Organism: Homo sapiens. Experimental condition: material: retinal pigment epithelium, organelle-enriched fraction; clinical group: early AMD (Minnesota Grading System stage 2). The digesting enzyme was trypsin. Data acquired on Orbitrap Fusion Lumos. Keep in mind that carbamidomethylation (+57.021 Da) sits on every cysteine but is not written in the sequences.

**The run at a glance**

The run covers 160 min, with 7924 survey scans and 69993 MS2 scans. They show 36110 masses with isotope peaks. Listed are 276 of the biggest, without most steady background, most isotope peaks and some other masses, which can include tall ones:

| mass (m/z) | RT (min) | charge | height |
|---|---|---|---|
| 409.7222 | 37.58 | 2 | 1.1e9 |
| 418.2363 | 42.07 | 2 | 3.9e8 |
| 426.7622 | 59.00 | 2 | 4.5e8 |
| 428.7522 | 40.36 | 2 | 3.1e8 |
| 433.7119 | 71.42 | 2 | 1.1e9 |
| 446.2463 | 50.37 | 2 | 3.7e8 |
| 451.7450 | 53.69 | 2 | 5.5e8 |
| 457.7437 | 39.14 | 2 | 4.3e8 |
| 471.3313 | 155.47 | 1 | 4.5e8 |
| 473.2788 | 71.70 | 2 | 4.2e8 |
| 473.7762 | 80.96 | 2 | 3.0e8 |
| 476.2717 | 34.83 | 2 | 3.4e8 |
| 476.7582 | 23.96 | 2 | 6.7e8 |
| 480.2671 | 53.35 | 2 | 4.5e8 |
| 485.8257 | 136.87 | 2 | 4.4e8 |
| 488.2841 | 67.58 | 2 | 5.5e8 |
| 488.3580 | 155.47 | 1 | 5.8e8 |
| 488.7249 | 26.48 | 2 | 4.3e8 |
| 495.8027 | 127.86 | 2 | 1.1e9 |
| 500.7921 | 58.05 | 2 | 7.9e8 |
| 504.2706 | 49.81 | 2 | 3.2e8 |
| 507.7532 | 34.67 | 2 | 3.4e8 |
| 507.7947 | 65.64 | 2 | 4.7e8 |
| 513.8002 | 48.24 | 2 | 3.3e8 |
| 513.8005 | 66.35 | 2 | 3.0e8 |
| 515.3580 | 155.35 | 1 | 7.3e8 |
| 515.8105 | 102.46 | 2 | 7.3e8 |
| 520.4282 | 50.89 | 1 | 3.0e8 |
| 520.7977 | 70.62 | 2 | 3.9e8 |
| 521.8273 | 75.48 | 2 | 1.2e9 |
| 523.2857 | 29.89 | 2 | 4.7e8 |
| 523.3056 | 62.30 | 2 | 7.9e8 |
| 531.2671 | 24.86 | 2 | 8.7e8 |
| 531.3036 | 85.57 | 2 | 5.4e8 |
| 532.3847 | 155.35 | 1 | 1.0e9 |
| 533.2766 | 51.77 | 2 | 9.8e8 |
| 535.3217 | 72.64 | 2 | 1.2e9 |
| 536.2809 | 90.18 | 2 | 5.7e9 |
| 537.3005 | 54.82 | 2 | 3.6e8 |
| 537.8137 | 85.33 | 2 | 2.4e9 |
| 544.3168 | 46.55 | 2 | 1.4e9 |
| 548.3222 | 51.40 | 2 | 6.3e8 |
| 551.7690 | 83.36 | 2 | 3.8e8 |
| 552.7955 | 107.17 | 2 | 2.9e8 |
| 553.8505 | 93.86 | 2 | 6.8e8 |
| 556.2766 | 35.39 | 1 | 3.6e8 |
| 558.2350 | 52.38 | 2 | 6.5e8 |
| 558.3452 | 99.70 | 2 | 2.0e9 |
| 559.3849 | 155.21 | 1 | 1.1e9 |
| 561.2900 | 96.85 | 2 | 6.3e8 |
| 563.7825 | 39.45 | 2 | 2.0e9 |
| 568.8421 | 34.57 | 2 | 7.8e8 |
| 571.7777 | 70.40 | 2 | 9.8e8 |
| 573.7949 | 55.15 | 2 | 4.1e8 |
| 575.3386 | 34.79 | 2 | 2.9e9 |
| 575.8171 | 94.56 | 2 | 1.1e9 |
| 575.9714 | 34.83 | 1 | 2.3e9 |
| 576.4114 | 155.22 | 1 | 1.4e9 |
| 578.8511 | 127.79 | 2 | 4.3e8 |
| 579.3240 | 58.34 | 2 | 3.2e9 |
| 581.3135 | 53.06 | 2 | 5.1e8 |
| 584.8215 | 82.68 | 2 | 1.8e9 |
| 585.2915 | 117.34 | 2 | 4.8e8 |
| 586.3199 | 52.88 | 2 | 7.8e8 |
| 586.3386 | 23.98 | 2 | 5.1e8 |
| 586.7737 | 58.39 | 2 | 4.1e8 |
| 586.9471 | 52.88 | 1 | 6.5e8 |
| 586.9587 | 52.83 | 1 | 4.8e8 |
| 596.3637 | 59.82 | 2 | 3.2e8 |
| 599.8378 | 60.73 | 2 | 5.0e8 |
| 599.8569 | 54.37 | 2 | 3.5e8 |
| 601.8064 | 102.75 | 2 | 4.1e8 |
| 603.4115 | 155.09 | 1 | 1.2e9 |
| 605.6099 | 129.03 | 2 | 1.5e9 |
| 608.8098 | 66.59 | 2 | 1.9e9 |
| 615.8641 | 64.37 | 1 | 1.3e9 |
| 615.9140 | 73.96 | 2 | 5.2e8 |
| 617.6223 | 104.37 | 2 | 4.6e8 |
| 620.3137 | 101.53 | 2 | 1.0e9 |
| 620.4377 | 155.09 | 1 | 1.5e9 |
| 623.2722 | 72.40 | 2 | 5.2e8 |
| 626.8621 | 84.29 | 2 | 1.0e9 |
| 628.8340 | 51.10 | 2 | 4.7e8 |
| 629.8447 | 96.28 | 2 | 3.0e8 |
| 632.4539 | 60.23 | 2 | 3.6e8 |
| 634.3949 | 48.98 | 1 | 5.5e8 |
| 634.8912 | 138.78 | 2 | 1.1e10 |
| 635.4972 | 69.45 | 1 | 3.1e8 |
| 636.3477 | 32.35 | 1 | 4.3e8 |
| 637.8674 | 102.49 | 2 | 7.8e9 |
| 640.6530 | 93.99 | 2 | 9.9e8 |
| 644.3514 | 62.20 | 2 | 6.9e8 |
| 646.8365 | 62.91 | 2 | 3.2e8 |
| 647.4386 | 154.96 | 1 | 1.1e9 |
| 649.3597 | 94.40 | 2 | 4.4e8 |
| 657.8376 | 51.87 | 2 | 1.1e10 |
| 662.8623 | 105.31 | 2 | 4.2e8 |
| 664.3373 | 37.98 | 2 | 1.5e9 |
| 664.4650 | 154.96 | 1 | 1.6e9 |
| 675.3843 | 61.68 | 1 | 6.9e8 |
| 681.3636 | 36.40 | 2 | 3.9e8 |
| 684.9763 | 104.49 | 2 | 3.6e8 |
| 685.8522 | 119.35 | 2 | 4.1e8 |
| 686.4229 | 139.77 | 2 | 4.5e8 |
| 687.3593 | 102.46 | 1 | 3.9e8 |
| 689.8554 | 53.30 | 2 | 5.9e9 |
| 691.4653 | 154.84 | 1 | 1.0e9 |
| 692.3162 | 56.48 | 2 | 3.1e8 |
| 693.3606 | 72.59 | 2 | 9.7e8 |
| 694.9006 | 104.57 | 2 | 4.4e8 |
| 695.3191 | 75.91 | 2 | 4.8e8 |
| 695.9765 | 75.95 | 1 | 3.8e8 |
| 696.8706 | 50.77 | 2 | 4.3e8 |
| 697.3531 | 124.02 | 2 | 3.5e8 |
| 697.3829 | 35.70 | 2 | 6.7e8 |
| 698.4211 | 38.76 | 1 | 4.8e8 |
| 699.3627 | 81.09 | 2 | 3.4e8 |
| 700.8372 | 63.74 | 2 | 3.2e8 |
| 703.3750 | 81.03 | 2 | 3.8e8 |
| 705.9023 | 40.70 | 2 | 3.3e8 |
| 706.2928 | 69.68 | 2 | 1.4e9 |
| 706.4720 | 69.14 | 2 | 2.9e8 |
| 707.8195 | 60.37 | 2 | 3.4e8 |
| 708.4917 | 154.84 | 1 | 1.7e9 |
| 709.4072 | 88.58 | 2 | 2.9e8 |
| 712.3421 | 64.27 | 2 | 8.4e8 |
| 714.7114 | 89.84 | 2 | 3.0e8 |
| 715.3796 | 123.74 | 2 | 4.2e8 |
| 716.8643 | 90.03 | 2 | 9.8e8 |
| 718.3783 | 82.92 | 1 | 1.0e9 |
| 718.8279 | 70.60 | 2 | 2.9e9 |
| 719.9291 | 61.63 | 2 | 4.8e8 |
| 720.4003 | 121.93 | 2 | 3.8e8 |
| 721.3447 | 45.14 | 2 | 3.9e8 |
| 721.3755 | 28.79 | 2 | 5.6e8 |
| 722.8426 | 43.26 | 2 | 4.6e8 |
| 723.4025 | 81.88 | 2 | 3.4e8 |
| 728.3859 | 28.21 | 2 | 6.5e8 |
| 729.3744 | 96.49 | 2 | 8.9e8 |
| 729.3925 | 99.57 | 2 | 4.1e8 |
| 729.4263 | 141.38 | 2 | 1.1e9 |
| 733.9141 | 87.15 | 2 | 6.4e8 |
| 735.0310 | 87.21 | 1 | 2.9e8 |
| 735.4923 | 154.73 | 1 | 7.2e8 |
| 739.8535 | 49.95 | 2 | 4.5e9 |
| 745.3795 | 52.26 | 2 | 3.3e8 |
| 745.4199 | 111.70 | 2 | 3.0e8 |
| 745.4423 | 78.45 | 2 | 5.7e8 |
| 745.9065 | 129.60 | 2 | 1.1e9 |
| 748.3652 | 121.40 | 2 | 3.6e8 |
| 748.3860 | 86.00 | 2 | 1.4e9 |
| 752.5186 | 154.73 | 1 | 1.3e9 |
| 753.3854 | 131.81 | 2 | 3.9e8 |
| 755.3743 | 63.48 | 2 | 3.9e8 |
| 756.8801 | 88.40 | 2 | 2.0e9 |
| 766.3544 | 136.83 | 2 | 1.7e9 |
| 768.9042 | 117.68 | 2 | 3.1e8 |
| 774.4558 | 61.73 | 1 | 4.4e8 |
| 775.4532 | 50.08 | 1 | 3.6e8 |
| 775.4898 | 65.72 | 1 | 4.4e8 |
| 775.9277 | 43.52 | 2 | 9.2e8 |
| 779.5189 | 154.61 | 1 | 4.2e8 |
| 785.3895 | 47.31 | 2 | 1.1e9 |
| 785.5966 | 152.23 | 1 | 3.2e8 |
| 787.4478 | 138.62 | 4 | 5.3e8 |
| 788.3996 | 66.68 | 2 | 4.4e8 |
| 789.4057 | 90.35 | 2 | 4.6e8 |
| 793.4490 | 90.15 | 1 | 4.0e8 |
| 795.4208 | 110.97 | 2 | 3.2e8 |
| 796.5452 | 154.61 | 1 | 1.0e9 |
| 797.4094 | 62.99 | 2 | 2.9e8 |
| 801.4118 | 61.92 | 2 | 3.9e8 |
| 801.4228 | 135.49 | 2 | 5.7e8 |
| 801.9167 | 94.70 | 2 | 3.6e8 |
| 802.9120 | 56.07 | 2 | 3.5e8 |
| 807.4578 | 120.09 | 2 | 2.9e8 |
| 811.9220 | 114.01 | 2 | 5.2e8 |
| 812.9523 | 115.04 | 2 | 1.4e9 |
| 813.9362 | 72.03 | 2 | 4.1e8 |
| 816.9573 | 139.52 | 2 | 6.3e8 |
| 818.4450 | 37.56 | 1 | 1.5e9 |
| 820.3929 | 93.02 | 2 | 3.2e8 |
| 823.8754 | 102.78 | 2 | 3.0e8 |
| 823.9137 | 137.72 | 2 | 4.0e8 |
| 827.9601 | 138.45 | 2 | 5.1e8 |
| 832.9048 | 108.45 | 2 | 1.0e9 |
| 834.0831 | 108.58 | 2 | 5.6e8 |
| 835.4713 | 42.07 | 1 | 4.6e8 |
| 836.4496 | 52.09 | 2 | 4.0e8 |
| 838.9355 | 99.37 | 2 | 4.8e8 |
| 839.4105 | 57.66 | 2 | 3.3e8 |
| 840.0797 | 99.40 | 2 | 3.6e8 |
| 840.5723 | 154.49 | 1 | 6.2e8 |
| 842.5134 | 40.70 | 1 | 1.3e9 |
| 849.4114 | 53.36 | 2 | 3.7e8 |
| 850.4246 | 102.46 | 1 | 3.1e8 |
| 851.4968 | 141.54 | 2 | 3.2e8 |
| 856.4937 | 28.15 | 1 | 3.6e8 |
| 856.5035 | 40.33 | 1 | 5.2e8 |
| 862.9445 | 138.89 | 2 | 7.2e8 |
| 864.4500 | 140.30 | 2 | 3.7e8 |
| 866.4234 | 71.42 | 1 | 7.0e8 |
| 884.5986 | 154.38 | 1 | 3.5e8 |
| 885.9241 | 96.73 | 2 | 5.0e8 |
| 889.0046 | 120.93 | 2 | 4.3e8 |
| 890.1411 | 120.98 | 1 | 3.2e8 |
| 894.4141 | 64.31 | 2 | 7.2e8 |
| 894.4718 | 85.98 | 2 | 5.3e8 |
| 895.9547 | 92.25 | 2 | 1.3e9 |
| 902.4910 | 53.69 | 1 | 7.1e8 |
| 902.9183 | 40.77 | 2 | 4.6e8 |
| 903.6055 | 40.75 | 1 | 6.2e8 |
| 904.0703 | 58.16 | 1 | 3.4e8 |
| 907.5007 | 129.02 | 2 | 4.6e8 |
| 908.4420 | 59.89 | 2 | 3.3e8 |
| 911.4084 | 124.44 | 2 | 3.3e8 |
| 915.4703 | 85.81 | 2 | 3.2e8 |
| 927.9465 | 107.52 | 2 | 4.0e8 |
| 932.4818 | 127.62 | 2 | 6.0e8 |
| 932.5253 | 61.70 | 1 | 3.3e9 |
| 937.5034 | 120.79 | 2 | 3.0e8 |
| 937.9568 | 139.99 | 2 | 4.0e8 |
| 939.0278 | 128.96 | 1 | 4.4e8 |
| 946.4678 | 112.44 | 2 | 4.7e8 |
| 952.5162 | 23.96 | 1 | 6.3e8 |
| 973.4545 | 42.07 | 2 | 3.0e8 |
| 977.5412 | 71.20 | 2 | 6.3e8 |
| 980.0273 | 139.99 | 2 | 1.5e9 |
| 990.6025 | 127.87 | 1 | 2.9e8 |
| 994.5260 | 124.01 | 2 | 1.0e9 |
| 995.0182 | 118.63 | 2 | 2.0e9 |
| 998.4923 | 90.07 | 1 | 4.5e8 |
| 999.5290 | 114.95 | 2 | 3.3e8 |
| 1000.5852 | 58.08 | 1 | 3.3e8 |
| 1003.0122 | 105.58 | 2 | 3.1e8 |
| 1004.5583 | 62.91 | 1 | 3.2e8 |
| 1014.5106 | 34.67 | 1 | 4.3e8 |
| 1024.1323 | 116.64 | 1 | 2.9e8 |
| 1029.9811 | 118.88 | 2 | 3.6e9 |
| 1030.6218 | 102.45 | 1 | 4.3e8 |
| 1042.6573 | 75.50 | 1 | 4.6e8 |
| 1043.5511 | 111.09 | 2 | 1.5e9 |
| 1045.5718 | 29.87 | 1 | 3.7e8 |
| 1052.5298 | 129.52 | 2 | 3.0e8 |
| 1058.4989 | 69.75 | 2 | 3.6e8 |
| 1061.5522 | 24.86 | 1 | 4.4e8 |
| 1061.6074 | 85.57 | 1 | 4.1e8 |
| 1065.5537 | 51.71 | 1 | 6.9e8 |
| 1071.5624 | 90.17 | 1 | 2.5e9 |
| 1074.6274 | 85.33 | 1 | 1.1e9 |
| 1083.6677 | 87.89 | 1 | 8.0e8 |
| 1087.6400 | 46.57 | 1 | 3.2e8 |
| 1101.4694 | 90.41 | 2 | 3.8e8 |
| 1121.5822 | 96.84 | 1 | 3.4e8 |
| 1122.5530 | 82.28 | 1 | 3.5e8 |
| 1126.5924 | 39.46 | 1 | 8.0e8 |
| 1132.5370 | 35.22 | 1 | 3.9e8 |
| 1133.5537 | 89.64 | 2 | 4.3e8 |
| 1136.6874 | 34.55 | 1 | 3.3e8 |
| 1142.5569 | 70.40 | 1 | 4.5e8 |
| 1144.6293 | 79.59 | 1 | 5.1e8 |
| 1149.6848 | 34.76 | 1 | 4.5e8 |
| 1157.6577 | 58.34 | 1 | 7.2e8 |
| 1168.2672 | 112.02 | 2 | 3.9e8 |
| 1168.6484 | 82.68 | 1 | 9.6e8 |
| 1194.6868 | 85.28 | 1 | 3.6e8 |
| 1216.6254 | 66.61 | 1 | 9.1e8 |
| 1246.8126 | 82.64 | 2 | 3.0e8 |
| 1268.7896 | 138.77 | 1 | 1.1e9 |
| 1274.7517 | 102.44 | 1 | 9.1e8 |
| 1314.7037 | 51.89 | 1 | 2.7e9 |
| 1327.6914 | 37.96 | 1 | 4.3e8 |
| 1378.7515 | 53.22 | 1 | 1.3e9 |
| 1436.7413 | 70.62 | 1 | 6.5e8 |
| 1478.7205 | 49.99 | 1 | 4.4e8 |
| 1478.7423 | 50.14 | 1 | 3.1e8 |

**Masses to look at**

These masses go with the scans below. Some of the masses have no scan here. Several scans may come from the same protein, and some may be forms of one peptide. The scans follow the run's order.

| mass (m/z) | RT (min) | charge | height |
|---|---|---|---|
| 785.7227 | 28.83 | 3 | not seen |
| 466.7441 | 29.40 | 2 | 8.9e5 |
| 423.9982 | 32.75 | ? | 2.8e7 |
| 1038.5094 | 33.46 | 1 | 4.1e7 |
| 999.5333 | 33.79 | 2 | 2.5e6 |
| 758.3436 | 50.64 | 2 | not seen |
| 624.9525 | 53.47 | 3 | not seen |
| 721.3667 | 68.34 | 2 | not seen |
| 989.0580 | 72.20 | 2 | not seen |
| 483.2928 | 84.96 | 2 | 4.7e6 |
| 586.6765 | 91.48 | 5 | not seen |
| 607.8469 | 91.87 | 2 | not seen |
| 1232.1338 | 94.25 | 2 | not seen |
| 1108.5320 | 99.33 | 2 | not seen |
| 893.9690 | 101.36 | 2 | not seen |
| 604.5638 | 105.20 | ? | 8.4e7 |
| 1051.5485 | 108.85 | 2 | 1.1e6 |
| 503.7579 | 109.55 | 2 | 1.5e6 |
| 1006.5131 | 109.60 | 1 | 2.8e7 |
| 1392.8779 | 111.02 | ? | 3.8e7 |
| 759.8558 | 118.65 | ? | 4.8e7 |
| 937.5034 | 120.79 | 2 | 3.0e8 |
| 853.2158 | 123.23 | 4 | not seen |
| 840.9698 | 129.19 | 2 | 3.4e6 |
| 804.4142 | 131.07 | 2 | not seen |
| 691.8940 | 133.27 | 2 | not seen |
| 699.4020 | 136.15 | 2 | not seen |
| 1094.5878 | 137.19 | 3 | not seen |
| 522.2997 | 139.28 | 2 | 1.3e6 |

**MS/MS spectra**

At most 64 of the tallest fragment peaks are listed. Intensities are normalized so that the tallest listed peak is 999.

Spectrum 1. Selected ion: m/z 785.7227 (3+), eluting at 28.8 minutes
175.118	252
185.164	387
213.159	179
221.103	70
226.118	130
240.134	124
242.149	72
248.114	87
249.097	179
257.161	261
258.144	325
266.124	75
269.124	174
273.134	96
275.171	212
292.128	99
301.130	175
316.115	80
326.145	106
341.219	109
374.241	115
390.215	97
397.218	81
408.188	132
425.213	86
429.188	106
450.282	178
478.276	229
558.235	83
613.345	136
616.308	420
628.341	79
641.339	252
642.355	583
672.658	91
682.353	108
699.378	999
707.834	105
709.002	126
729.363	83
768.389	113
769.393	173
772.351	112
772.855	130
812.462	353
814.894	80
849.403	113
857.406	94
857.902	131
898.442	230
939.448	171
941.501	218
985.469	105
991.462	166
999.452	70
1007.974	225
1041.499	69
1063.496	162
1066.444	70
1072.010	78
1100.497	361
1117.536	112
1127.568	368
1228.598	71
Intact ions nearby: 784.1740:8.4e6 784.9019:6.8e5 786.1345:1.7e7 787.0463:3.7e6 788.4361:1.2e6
Best hit: VLQHYQESDKGEELGPGNVQK 99%
Protein: Mitochondrial carrier homolog 2 (MTCH2, Q9Y6C9)
Peak labels:
699.378  y7
642.355  y6
185.164  a2
1127.568  y11
1100.497  b9
812.462  y8
258.144  y2-NH3
257.161  y2-H2O
641.339  b5
898.442  b7
478.276  b4
1007.974  y18++
941.501  y9
275.171  y2
213.159  b2
450.282  a4
301.130  internal HY
269.124  internal PGN
769.393  b6
939.448  y17++
991.462  b18++
1063.496  y19-NH3++
613.345  a5
857.902  y16++
772.855  b13++ M+1
374.241  y3
849.403  y16-NH3++
772.351  b13++
341.219  b3
682.353  y7-NH3
326.145  internal GPGN
429.188  internal QHY
985.469  b8
707.834  b12++
292.128  internal YQ
273.134  internal HY-CO
857.406  b15++
729.363  y14++
316.115  internal GEE
628.341  y12++
1072.010  y19++
266.124  internal QH
242.149  internal LQ
1228.598  b10
999.452  y18-NH3++

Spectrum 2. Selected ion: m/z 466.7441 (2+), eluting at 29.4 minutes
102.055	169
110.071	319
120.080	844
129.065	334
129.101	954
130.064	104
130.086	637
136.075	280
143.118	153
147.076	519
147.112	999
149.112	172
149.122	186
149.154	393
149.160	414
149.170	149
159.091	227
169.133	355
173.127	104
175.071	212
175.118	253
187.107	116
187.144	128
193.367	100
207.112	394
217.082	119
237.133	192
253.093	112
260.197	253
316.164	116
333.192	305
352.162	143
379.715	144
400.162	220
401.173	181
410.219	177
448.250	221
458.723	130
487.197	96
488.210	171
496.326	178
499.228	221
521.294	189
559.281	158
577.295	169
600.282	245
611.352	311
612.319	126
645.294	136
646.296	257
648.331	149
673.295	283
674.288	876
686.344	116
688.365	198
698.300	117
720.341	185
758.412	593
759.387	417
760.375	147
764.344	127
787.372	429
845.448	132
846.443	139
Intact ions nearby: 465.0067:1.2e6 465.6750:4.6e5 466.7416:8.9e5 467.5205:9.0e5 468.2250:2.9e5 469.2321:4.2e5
Best hit: SSFDHVIK 99%
Protein: Mitochondrial carrier homolog 2 (MTCH2, Q9Y6C9)
Peak labels:
147.112  y1
129.101  y1-H2O
120.080  F immonium
130.086  y1-NH3
758.412  y6
147.076  a2
110.071  H immonium
611.352  y5
673.295  b6
260.197  y2
499.228  internal FDHV
400.162  internal FDH
175.071  b2
496.326  y4
379.715  y6++
352.162  internal DHV
845.448  y7
487.197  internal SFDH

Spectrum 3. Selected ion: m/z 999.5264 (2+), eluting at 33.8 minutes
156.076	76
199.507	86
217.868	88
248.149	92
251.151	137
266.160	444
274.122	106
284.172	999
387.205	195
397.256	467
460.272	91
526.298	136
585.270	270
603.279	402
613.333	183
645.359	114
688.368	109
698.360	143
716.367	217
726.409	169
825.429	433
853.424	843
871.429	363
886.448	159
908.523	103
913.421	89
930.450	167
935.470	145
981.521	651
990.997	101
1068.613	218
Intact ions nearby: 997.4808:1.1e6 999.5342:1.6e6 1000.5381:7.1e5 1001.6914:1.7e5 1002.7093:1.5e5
Best hit: unknown

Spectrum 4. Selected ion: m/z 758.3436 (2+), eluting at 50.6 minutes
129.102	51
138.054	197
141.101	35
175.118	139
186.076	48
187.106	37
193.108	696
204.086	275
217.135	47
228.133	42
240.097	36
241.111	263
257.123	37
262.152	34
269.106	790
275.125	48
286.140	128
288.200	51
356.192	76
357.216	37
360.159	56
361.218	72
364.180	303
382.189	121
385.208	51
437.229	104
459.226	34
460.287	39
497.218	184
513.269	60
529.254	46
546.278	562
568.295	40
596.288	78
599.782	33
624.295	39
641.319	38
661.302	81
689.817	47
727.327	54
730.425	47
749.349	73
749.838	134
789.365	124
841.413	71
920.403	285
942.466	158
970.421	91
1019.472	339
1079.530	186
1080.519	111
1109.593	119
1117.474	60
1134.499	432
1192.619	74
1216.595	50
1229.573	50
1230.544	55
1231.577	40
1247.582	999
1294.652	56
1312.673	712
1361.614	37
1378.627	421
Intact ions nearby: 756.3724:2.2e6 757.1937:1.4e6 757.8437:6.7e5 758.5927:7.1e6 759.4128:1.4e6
Best hit: HMLDVMQDHFSR 99%
Protein: Clusterin (CLU, P10909)
Peak labels:
1247.582  y10
269.106  b2
546.278  y4
1134.499  y9
1378.627  y11
1019.472  y8
364.180  b3-H2O
920.403  y7
241.111  a2
497.218  b4
175.118  y1
749.838  precursor-NH3++
789.365  y6
382.189  b3
970.421  b8
661.302  y5
596.288  b5
749.349  precursor-H2O++
1117.474  y9-NH3
360.159  internal MLD
1230.544  y10-NH3
727.327  b6
1229.573  y10-H2O
689.817  y11++
529.254  y4-NH3
568.295  a5
624.295  y10++
262.152  y2
459.226  internal MLDV

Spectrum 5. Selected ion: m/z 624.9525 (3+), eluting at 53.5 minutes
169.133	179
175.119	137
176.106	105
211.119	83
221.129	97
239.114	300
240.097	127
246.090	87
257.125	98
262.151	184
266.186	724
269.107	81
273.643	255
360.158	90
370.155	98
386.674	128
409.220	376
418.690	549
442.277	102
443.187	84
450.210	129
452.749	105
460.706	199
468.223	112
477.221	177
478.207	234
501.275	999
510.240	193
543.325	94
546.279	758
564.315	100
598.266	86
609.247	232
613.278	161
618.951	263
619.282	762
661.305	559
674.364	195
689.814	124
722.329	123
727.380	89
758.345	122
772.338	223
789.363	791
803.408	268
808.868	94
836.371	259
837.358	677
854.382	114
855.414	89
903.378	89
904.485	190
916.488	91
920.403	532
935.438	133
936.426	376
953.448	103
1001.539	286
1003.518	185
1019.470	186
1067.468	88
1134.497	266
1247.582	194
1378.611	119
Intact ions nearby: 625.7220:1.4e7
Against scan 4, the neutral mass is about 357.16 Da heavier. Recurring here: scan 4's y5, y6, y7, y8, y9, y10, y11 and y11++. Moved by the same mass: that scan's b4 to 854.382 (b7 here), b5 to 953.448 (b8 here).
Best hit: QQTHMLDVMQDHFSR 99%
Protein: Clusterin (CLU, P10909)
Peak labels:
789.363  y6
619.282  precursor-NH3+++
546.279  y4
837.358  b7-NH3
661.305  y5
418.690  b7-H2O++
920.403  y7
936.426  b8-NH3
409.220  y3
239.114  b2-H2O
1134.497  y9
618.951  precursor-H2O+++
836.371  b7-H2O
273.643  y4++
478.207  b4-NH3
609.247  b5-NH3
772.338  y6-NH3
460.706  y7++
1247.582  y10
510.240  y8++
1019.470  y8
262.151  y2
175.119  y1
935.438  b8-H2O
386.674  y6-NH3++
240.097  b2-NH3
689.814  y11++
722.329  b6-NH3
758.345  y12++
1378.611  y11
854.382  b7
468.223  b8-H2O++
953.448  b8
370.155  internal THM
257.125  b2
808.868  y13++
360.158  internal MLD
903.378  y7-NH3
1067.468  b9-NH3
598.266  b10-NH3++
269.107  internal HM

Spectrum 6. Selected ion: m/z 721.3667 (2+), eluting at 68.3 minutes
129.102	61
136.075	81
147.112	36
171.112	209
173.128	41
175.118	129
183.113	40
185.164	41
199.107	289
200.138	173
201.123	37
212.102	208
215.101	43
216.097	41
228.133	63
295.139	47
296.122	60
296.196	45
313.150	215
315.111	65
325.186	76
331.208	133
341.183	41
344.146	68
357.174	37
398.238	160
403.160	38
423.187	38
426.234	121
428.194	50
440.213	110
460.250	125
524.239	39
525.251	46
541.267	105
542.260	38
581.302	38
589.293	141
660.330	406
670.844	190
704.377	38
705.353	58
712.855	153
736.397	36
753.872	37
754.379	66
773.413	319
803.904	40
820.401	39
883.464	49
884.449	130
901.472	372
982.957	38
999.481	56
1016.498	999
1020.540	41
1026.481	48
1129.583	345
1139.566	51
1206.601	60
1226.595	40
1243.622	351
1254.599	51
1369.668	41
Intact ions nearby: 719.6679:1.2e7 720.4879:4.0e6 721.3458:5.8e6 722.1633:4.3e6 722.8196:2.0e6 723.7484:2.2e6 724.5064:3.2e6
Best hit: TPNIDQLAEEGVR 99%
Protein: Arylsulfatase D (ARSD, P51689)
Peak labels:
1016.498  y9
660.330  y6
901.472  y8
1243.622  y11
1129.583  y10
773.413  y7
199.107  b2
313.150  b3
171.112  a2
212.102  internal PN
670.844  y12++
200.138  internal NI-CO
398.238  a4
712.855  precursor-NH3++
589.293  y5
331.208  y3
884.449  y8-NH3
175.118  y1
460.250  y4
426.234  b4
440.213  internal PNID
325.186  internal PNI
228.133  internal NI
296.122  b3-NH3
999.481  y9-NH3
883.464  y8-H2O
295.139  b3-H2O
1226.595  y11-NH3
524.239  b5-NH3
357.174  internal IDQ

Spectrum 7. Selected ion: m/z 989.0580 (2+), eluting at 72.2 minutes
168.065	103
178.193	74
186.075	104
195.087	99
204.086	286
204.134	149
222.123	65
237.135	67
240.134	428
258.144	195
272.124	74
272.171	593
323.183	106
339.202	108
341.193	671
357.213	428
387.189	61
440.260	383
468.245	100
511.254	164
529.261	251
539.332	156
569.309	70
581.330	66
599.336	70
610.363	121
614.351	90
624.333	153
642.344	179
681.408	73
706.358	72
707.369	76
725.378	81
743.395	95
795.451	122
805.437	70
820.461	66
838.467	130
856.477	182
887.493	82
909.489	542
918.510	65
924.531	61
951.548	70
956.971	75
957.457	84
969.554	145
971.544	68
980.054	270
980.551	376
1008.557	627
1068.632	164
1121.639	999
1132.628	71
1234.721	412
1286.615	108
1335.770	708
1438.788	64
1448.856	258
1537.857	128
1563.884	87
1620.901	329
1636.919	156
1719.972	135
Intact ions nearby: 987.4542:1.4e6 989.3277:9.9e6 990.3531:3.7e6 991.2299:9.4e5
Best hit: EKVGDITILVNNAAVVHGK 99%
Protein: Short-chain dehydrogenase/reductase 3 (DHRS3, O75911)
Peak labels:
1121.639  y11
1335.770  y13
341.193  y3
1008.557  y10
909.489  y9
240.134  b2-H2O
357.213  b3
1234.721  y12
440.260  y4
980.551  precursor-NH3++
1620.901  y16
980.054  precursor-H2O++
1448.856  y14
529.261  b5
258.144  b2
856.477  b8
642.344  b6
511.254  b5-H2O
1068.632  b10
1636.919  b16
539.332  y5
624.333  b6-H2O
204.134  y2
969.554  b9
1719.972  y17
838.467  b8-H2O
1537.857  b15
795.451  y8
610.363  y6
339.202  b3-H2O
323.183  y3-H2O
195.087  internal HG
743.395  b7
614.351  a6
1563.884  y15
887.493  b17++
725.378  b7-H2O
272.124  internal VGD
681.408  y7
951.548  b9-H2O
237.135  internal VH
1438.788  b14
387.189  internal GDIT
924.531  y18++

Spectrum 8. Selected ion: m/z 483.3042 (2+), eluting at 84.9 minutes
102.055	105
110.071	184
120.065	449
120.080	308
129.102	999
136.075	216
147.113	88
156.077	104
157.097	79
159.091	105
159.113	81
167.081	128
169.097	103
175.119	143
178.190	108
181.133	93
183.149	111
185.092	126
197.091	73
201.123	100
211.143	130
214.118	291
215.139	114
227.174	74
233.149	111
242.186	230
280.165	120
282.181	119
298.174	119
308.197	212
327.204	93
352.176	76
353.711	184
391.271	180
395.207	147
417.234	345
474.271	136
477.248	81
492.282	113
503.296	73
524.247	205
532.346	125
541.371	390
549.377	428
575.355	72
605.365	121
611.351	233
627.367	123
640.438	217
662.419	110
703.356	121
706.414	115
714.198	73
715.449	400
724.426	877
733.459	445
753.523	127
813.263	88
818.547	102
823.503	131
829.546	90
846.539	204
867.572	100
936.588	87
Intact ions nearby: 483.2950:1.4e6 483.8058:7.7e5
Best hit: KLPPLPSLT 98%
Protein: Ragulator complex protein LAMTOR1 (LAMTOR1, Q6IAA8)
Peak labels:
724.426  y7
120.065  y1
733.459  b7
549.377  b5
715.449  b7-H2O
417.234  y4
242.186  b2
308.197  internal LPP
846.539  b8
532.346  b5-NH3
627.367  y6
605.365  internal PPLPSL
280.165  internal LPS-H2O
298.174  internal LPS
706.414  y7-H2O
215.139  y2-H2O
492.282  internal PPLPS
233.149  y2
102.055  y1-H2O
818.547  a8

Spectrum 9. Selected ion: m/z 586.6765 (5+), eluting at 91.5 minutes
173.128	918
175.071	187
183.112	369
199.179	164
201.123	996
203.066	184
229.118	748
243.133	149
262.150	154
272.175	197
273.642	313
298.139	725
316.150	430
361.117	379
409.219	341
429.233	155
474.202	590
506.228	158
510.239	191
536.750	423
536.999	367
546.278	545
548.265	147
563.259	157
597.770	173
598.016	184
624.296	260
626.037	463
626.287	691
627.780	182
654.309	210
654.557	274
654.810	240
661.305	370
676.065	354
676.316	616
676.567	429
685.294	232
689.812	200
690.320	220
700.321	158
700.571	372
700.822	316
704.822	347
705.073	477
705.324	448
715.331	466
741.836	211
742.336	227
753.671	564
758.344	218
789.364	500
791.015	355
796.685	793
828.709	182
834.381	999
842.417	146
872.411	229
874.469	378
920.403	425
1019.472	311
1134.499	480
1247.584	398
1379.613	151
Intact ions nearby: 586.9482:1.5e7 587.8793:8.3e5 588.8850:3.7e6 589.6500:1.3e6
Against scan 5, the neutral mass is about 1056.51 Da heavier. Shared peaks include scan 5's y6, y7, y8, y8++, y9, y10, y11++ and y12++.
Best hit: IDSLLENDR[Deamidated]QQTHMLDVMQDHFSR 60% or IDSLLEN[Deamidated]DRQQTHMLDVMQDHFSR 25%
Protein: Clusterin (CLU, P10909)
Peak labels (top candidate):
834.381  y20+++
201.123  a2
796.685  y19+++
229.118  b2
298.139  b3-H2O
474.202  internal DVMQ
753.671  y18+++
546.278  y4
789.364  y6
1134.499  y9
316.150  b3
920.403  y7
1247.584  y10
661.305  y5
409.219  y3
273.642  y4++
1019.472  y8
624.296  y10++
690.320  y11++ M+1
758.344  y12++
689.812  y11++
510.239  y8++
175.071  internal DS-CO
203.066  internal DS
429.233  b4
262.150  y2
243.133  internal LE

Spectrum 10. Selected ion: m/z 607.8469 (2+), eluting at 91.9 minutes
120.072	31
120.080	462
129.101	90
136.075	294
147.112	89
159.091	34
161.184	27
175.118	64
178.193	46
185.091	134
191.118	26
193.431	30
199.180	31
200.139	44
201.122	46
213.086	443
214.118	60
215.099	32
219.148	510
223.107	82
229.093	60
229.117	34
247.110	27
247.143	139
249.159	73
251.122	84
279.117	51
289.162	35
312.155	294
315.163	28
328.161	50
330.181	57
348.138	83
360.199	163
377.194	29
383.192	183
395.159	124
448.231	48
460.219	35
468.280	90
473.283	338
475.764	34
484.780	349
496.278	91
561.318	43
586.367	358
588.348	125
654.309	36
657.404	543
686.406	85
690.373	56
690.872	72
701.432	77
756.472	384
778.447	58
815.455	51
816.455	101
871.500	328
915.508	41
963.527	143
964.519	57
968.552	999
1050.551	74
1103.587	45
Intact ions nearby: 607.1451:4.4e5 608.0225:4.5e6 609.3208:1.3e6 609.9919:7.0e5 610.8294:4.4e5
Best hit: FVPDVALIANR 99%
Protein: Protein O-linked-mannose beta-1,4-N-acetylglucosaminyltransferase 2 (POMGNT2, Q8NAT1)
Peak labels:
968.552  y9
657.404  y6
219.148  a2
120.080  F immonium
213.086  internal PD
756.472  y7
586.367  y5
484.780  y9++
473.283  y4
871.500  y8
312.155  internal VPD
383.192  internal PDVA
360.199  y3
247.143  b2
185.091  internal PD-CO
496.278  internal PDVAL
175.118  y1
289.162  y2

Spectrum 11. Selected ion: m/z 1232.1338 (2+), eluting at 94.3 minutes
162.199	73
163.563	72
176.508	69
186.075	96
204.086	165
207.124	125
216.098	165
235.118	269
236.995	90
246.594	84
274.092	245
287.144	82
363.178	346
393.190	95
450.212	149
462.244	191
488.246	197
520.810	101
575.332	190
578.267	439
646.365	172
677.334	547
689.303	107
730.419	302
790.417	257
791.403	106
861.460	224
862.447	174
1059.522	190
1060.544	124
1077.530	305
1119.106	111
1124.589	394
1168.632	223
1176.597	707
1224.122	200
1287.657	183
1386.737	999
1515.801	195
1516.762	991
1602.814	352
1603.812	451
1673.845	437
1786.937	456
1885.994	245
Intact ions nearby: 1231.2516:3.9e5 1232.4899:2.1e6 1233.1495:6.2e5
Best hit: SQPHQVLASEPIPFSDLQQVSR 90%
Protein: Ragulator complex protein LAMTOR1 (LAMTOR1, Q6IAA8)
Peak labels:
1386.737  y12
1176.597  y10
677.334  b6
1786.937  y16
1603.812  y14 M+1
578.267  b5
1673.845  y15
1124.589  y20++
1602.814  y14
363.178  internal QPH
1077.530  b10
730.419  y6
235.118  internal PH
790.417  b7
1885.994  y17
861.460  b8
462.244  internal PHQV
575.332  internal PHQVL
1059.522  b10-H2O
1287.657  b12
646.365  internal PHQVLA
216.098  b2
450.212  b4
207.124  internal PH-CO

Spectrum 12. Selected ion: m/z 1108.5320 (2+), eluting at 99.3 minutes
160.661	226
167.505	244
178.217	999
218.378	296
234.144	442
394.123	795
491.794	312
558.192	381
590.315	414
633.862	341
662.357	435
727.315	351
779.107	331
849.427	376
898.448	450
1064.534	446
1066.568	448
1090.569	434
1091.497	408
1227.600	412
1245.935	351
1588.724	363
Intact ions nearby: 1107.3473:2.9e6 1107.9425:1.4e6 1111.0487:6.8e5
Best hit: unassigned

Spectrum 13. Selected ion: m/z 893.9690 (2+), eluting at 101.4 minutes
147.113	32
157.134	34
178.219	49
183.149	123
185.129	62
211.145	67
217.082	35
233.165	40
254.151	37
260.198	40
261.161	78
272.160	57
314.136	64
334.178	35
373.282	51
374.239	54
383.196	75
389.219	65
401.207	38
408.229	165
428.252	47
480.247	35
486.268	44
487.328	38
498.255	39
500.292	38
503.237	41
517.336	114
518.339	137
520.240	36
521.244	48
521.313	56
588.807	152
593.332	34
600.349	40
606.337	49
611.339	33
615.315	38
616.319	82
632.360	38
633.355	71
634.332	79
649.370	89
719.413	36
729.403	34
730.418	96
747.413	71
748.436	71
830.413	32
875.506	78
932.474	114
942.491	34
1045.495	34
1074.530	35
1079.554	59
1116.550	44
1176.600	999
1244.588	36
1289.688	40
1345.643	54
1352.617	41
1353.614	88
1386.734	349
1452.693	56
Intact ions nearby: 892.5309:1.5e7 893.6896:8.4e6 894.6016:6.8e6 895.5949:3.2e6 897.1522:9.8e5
Compared with scan 11, this peptide measures about 676.33 Da lighter. Recurring here: that scan's y6, y10 and y12. Shifted by that mass: scan 11's b8 to 185.129 (b2 here), b10 to 401.207 (b4 here), b12 to 611.339 (b6 here).
Best hit: LASEPIPFSDLQQVSR 99%
Protein: Ragulator complex protein LAMTOR1 (LAMTOR1, Q6IAA8)
Peak labels:
1176.600  y10
1386.734  y12
588.807  y10++
183.149  internal PI-CO
932.474  y8
730.418  y6
383.196  b4-H2O
211.145  internal PI
314.136  internal SEP
185.129  b2
1079.554  y9
272.160  b3
1289.688  y11
498.255  b5
401.207  b4
254.151  b3-H2O
217.082  internal SE
480.247  b5-H2O
157.134  a2
942.491  b9
593.332  b6-H2O
611.339  b6

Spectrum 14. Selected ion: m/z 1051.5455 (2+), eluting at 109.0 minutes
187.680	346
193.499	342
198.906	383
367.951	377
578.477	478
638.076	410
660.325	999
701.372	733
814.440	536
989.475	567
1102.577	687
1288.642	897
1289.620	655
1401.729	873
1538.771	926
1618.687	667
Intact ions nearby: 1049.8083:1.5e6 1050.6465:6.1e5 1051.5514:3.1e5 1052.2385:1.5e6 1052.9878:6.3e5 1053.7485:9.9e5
Best hit: AEIIHHLADLLTDQRDEI 90%
Protein: Delta-1-pyrroline-5-carboxylate synthase (ALDH18A1, P54886)
Peak labels:
660.325  y5
1538.771  y13
1288.642  y11
1401.729  y12
701.372  b6
1102.577  y9
989.475  y8

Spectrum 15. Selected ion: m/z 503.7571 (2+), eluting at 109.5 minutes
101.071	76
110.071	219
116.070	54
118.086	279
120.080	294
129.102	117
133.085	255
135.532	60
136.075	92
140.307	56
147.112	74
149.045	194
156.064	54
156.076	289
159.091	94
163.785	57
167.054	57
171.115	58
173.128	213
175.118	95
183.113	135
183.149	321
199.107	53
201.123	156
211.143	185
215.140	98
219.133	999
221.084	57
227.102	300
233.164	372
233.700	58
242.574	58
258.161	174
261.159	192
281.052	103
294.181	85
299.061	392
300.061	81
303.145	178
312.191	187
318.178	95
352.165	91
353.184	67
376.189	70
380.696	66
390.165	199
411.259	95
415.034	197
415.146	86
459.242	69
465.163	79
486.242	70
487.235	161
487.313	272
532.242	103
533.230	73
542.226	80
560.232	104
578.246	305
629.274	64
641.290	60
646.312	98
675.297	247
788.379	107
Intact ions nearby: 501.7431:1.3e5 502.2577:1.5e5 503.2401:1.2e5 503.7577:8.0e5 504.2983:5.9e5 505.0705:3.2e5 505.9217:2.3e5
Best hit: LFDSDPITV 99%
Protein: Clusterin (CLU, P10909)
Peak labels:
219.133  y2
233.164  a2
578.246  b5
120.080  F immonium
118.086  y1
675.297  b6
261.159  b2
312.191  internal PIT
201.123  y2-H2O
788.379  b7
560.232  b5-H2O
411.259  y4-H2O
415.146  internal DSDP
294.181  internal PIT-H2O
465.163  internal FDSD
376.189  b3

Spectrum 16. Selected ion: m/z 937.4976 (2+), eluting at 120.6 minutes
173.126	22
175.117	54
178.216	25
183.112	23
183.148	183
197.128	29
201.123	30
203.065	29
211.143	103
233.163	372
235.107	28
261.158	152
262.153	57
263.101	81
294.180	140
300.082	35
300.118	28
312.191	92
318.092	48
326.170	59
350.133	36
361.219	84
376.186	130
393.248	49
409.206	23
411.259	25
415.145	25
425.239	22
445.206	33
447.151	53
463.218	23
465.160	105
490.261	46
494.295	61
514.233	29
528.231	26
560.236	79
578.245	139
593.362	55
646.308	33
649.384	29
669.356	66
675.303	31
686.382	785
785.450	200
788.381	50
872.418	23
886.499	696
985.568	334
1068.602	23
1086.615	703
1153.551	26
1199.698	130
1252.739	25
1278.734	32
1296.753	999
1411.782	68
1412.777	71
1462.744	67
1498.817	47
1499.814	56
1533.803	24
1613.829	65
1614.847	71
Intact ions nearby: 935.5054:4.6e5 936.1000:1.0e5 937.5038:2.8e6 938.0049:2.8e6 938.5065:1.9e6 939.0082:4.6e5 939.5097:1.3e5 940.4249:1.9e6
Compared with scan 15, the neutral mass is about 867.48 Da heavier. Recurring here: that scan's b2, b3, b5, b6 and b7. Moved by the same mass: scan 15's y1 to 985.568 (y9 here), y2 to 1086.615 (y10 here).
Best hit: LFDSDPITVTVPVEVSR 99%
Protein: Clusterin (CLU, P10909)
Peak labels:
1296.753  y12
686.382  y6
1086.615  y10
886.499  y8
233.163  a2
985.568  y9
785.450  y7
183.148  internal PI-CO
261.158  b2
294.180  internal PIT-H2O
578.245  b5
1199.698  y11
376.186  b3
465.160  internal FDSD
211.143  internal PI
312.191  internal PIT
361.219  y3
263.101  internal FD
560.236  b5-H2O
1412.777  y13 M+1
1411.782  y13
669.356  y6-NH3
1613.829  y15
326.170  internal DPI
262.153  y2
1499.814  y14 M+1
175.117  y1
788.381  b7
318.092  internal DSD
1498.817  y14
490.261  y4
350.133  internal FDS
300.082  internal DSD-H2O
445.206  b4-H2O
1278.734  y12-H2O
675.303  b6
201.123  internal TV
197.128  internal VP
203.065  internal DS
235.107  internal FD-CO
300.118  internal SDP
411.259  internal PITV
415.145  internal DSDP
1068.602  y10-H2O
183.112  internal TV-H2O
463.218  b4
425.239  internal VPVE

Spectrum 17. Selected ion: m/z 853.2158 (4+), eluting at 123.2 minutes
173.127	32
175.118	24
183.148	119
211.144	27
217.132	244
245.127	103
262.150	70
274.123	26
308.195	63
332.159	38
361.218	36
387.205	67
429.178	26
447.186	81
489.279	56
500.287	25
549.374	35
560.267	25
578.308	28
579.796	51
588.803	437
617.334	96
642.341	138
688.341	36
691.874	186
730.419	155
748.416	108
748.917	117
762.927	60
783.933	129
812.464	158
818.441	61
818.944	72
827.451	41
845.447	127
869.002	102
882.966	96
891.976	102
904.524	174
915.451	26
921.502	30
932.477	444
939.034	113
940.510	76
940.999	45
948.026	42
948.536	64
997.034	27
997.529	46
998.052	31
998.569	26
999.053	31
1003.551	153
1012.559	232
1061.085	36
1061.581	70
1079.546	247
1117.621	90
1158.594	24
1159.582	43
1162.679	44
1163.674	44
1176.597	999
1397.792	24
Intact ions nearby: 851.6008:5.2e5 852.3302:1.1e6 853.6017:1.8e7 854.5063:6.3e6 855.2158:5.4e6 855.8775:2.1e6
Relative to scan 11, this peptide measures about 946.58 Da heavier. The peaks in common include scan 11's y6 and y10. Shifted by that mass: scan 11's b2 to 1162.679 (b11 here).
Best hit: KLPPLPSLTSQPHQVLASEPIPFSDLQQVSR 99%
Protein: Ragulator complex protein LAMTOR1 (LAMTOR1, Q6IAA8)
Peak labels:
1176.597  y10
932.477  y8
588.803  y10++
1079.546  y9
1012.559  b19++
904.524  b17++
812.464  b15++
730.419  y6
1003.551  b19-H2O++
845.447  y7
183.148  internal LP-CO
939.034  b18-H2O++
245.127  y2-NH3
869.002  b16++
617.334  y5
1117.621  b21++
447.186  internal PFSD
1061.581  b20++ M+1
262.150  y2
308.195  internal LPP
762.927  b14++
489.279  y4
579.796  y10-H2O++
1163.674  b11 M+1
1162.679  b11
332.159  internal PFS
361.218  y3
1061.085  b20++
549.374  b5
211.144  internal LP
915.451  y8-NH3
560.267  internal PFSDL
175.118  y1
1158.594  y10-H2O

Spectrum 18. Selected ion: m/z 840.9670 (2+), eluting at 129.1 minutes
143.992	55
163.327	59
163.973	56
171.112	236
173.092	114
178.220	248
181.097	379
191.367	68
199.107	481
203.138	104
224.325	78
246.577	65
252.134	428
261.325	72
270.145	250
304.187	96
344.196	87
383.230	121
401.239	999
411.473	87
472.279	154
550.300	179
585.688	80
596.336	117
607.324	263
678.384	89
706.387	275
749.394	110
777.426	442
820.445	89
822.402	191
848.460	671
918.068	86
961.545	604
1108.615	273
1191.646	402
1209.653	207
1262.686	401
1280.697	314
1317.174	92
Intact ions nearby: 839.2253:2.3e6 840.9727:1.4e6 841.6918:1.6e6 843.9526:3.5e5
Best hit: VLAEHGVAALFTAPTAI 98%
Protein: Acyl-CoA synthetase short-chain family member 3, mitochondrial (ACSS3, Q9H6R3)
Peak labels:
401.239  y4
848.460  b9
961.545  b10
199.107  internal PT
777.426  b8
252.134  internal TAP-H2O
1191.646  b12-H2O
1262.686  b13-H2O
181.097  internal PT-H2O
1280.697  b13
706.387  b7
1108.615  b11
607.324  b6
270.145  internal TAP
171.112  internal VA
1209.653  b12
550.300  b5
472.279  y5
383.230  y4-H2O
596.336  b12-H2O++
173.092  internal TA
203.138  y2
304.187  y3

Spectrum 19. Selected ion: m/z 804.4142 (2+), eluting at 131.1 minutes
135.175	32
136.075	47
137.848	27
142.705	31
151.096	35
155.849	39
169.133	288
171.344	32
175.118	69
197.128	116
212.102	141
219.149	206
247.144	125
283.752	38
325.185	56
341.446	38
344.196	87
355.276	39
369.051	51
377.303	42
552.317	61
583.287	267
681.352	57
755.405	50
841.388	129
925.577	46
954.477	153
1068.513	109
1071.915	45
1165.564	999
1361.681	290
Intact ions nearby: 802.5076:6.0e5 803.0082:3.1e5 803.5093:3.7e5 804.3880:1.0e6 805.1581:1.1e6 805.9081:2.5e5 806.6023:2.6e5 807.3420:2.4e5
Best hit: VFPVPNICEYLTR 99%
Protein: Inositol 1,4,5-trisphosphate-gated calcium channel ITPR2 (ITPR2, Q14571)
Peak labels:
1165.564  y9
1361.681  y11
169.133  internal PV-CO
583.287  y9++
219.149  a2
954.477  y7
212.102  internal PN
841.388  y6
247.144  b2
197.128  internal PV
1068.513  y8
344.196  b3
175.118  y1
552.317  y4
681.352  y5
325.185  internal PNI
136.075  Y immonium

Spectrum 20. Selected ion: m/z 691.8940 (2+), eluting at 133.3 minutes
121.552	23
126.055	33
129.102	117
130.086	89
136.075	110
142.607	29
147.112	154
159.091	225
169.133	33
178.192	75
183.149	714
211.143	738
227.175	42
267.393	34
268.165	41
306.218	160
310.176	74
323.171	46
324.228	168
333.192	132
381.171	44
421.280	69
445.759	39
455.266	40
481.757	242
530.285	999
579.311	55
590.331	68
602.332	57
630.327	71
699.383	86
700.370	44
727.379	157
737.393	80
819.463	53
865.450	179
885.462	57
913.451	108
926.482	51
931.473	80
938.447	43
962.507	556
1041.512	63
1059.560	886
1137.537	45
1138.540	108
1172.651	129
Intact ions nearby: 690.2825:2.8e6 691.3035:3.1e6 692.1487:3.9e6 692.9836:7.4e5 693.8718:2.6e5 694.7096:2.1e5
Best hit: LPLPPGAFSGLWK 99%
Protein: Acyl-CoA synthetase short-chain family member 3, mitochondrial (ACSS3, Q9H6R3)
Peak labels:
530.285  y10++
1059.560  y10
211.143  b2
183.149  a2
962.507  y9
481.757  y9++
159.091  W immonium
865.450  y8
324.228  b3
306.218  b3-H2O
147.112  y1
333.192  y2
1172.651  y11
129.102  y1-H2O
130.086  y1-NH3
737.393  y6
421.280  b4
590.331  y5
323.171  internal PPGA

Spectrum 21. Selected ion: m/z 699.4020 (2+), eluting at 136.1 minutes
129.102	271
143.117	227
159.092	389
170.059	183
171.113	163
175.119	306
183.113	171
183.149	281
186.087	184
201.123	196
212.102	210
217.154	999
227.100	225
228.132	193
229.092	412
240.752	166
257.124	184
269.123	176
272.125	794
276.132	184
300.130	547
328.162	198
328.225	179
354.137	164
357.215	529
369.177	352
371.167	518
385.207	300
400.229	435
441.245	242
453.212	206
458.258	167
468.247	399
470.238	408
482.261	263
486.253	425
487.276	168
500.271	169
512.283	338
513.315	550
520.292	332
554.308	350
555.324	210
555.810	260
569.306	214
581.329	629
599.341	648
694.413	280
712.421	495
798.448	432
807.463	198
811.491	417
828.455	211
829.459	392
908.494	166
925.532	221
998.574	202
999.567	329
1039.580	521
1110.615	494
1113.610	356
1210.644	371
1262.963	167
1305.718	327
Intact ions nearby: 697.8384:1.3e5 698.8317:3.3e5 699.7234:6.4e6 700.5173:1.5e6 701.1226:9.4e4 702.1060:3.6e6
Best hit: VGDITILVNNAAVV 99%
Protein: Short-chain dehydrogenase/reductase 3 (DHRS3, O75911)
Peak labels:
217.154  y2
272.125  b3
599.341  b6
581.329  b6-H2O
300.130  internal NNA
357.215  a4
1039.580  b10
371.167  internal NNAA
712.421  b7
1110.615  b11
486.253  b5
811.491  b8
468.247  b5-H2O
385.207  b4
694.413  b7-H2O
129.102  a2
441.245  internal LVNN
925.532  b9
328.162  internal VNN
257.124  internal NAA
328.225  internal ITI
458.258  a5
908.494  b9-NH3

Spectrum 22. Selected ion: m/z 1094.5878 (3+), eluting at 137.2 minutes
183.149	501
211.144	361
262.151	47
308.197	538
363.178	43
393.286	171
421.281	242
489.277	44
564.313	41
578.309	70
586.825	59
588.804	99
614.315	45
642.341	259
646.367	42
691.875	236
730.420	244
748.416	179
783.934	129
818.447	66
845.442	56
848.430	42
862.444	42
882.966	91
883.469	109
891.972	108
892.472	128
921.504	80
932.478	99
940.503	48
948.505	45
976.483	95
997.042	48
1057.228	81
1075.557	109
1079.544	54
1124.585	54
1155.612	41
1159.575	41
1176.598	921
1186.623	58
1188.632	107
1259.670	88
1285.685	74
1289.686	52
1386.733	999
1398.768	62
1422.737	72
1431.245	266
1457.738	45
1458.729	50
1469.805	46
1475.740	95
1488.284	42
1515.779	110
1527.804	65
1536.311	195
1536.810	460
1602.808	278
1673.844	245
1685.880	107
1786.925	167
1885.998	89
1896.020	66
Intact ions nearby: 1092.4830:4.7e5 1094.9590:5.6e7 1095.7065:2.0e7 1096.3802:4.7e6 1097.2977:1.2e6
Relative to scan 17, this peptide measures about 128.09 Da lighter. Recurring here: that scan's y2, y4, y6, y7, y8, y9, y10 and y10++. Moved by the same mass, divided by the ion's charge: that scan's b5 to 421.281 (b4 here), b15++ to 748.416 (b14++ here), b19++ to 948.505 (b18++ here), b20++ to 997.042 (b19++ here).
Best hit: LPPLPSLTSQPHQVLASEPIPFSDLQQVSR 99%
Protein: Ragulator complex protein LAMTOR1 (LAMTOR1, Q6IAA8)
Peak labels:
1386.733  y12
1176.598  y10
308.197  b3
183.149  a2
1536.810  y28++ M+1
211.144  b2
1602.808  y14
1431.245  y26++
1673.844  y15
730.420  y6
421.281  b4
1536.311  y28++
748.416  b14++
393.286  a4
1786.925  y16
1515.779  y13
932.478  y8
588.804  y10++
1885.998  y17
1422.737  y26-NH3++
1896.020  b18
1527.804  y28-NH3++
845.442  y7
1079.544  y9
1124.585  y20++
1289.686  y11
997.042  b19++
262.151  y2
614.315  internal PSLTSQ
948.505  b18++
489.277  y4
363.178  internal QPH
646.367  internal PHQVLA
1159.575  y10-NH3

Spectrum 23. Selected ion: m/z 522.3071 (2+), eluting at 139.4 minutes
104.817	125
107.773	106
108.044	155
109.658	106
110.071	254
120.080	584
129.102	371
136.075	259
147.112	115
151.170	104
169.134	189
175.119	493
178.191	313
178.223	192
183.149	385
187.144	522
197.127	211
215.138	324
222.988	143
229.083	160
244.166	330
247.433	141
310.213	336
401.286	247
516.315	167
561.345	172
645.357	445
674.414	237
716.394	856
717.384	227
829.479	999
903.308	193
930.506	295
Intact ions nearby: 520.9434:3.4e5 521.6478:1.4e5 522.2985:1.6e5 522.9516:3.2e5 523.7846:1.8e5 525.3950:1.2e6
Best hit: LTLAEDILR 99%
Protein: Ras-related protein Rab-10 (RAB10, P61026)
Peak labels:
829.479  y7
716.394  y6
187.144  a2
175.119  y1
645.357  y5
310.213  b3-H2O
215.138  b2
401.286  y3
197.127  b2-H2O
516.315  y4

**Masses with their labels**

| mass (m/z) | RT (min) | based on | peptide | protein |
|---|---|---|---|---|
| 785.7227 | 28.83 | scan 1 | VLQHYQESDKGEELGPGNVQK | MTCH2 |
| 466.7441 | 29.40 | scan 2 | SSFDHVIK | MTCH2 |
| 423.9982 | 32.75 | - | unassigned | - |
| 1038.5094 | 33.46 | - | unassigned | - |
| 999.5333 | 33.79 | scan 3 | unassigned | - |
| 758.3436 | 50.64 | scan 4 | HMLDVMQDHFSR | CLU |
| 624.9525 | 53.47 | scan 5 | QQTHMLDVMQDHFSR | CLU |
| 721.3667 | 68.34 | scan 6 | TPNIDQLAEEGVR | ARSD |
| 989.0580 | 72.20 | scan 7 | EKVGDITILVNNAAVVHGK | DHRS3 |
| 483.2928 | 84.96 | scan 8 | KLPPLPSLT | LAMTOR1 |
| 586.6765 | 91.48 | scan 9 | IDSLLENDR[Deamidated]QQTHMLDVMQDHFSR (site uncertain) | CLU |
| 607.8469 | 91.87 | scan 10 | FVPDVALIANR | POMGNT2 |
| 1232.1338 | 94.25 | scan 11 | SQPHQVLASEPIPFSDLQQVSR | LAMTOR1 |
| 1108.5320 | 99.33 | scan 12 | unassigned | - |
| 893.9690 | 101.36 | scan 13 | LASEPIPFSDLQQVSR | LAMTOR1 |
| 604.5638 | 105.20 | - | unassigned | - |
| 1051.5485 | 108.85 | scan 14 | AEIIHHLADLLTDQRDEI | ALDH18A1 |
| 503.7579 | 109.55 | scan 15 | LFDSDPITV | CLU |
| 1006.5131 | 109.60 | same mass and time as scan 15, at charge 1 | LFDSDPITV | CLU |
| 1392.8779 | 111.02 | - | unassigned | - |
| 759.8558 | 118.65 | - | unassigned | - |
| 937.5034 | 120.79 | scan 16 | LFDSDPITVTVPVEVSR | CLU |
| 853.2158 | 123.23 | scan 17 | KLPPLPSLTSQPHQVLASEPIPFSDLQQVSR | LAMTOR1 |
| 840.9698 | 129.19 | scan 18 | VLAEHGVAALFTAPTAI | ACSS3 |
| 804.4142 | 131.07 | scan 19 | VFPVPNICEYLTR | ITPR2 |
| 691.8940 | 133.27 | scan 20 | LPLPPGAFSGLWK | ACSS3 |
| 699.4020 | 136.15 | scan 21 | VGDITILVNNAAVV | DHRS3 |
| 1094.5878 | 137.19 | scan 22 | LPPLPSLTSQPHQVLASEPIPFSDLQQVSR | LAMTOR1 |
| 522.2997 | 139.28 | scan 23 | LTLAEDILR | RAB10 |

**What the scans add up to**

- Scans 1 and 2: 2 peptides of Mitochondrial carrier homolog 2 (MTCH2, Q9Y6C9). These scans cover residues 91-111 and 115-122 of its 303 residues.
- Scans 4, 5, 9, 15 and 16: 5 peptides of Clusterin (CLU, P10909). These scans cover residues 159-182 and 409-425 of its 449 residues.
- Scans 7 and 21: 2 peptides of Short-chain dehydrogenase/reductase 3 (DHRS3, O75911). These scans cover residues 112-130 of its 302 residues.
- Scans 8, 11, 13, 17 and 22: 5 peptides of Ragulator complex protein LAMTOR1 (LAMTOR1, Q6IAA8). These scans cover residues 104-134 of its 161 residues.
- Scans 18 and 20: 2 peptides of Acyl-CoA synthetase short-chain family member 3, mitochondrial (ACSS3, Q9H6R3). These scans cover residues 381-397 and 506-518 of its 686 residues.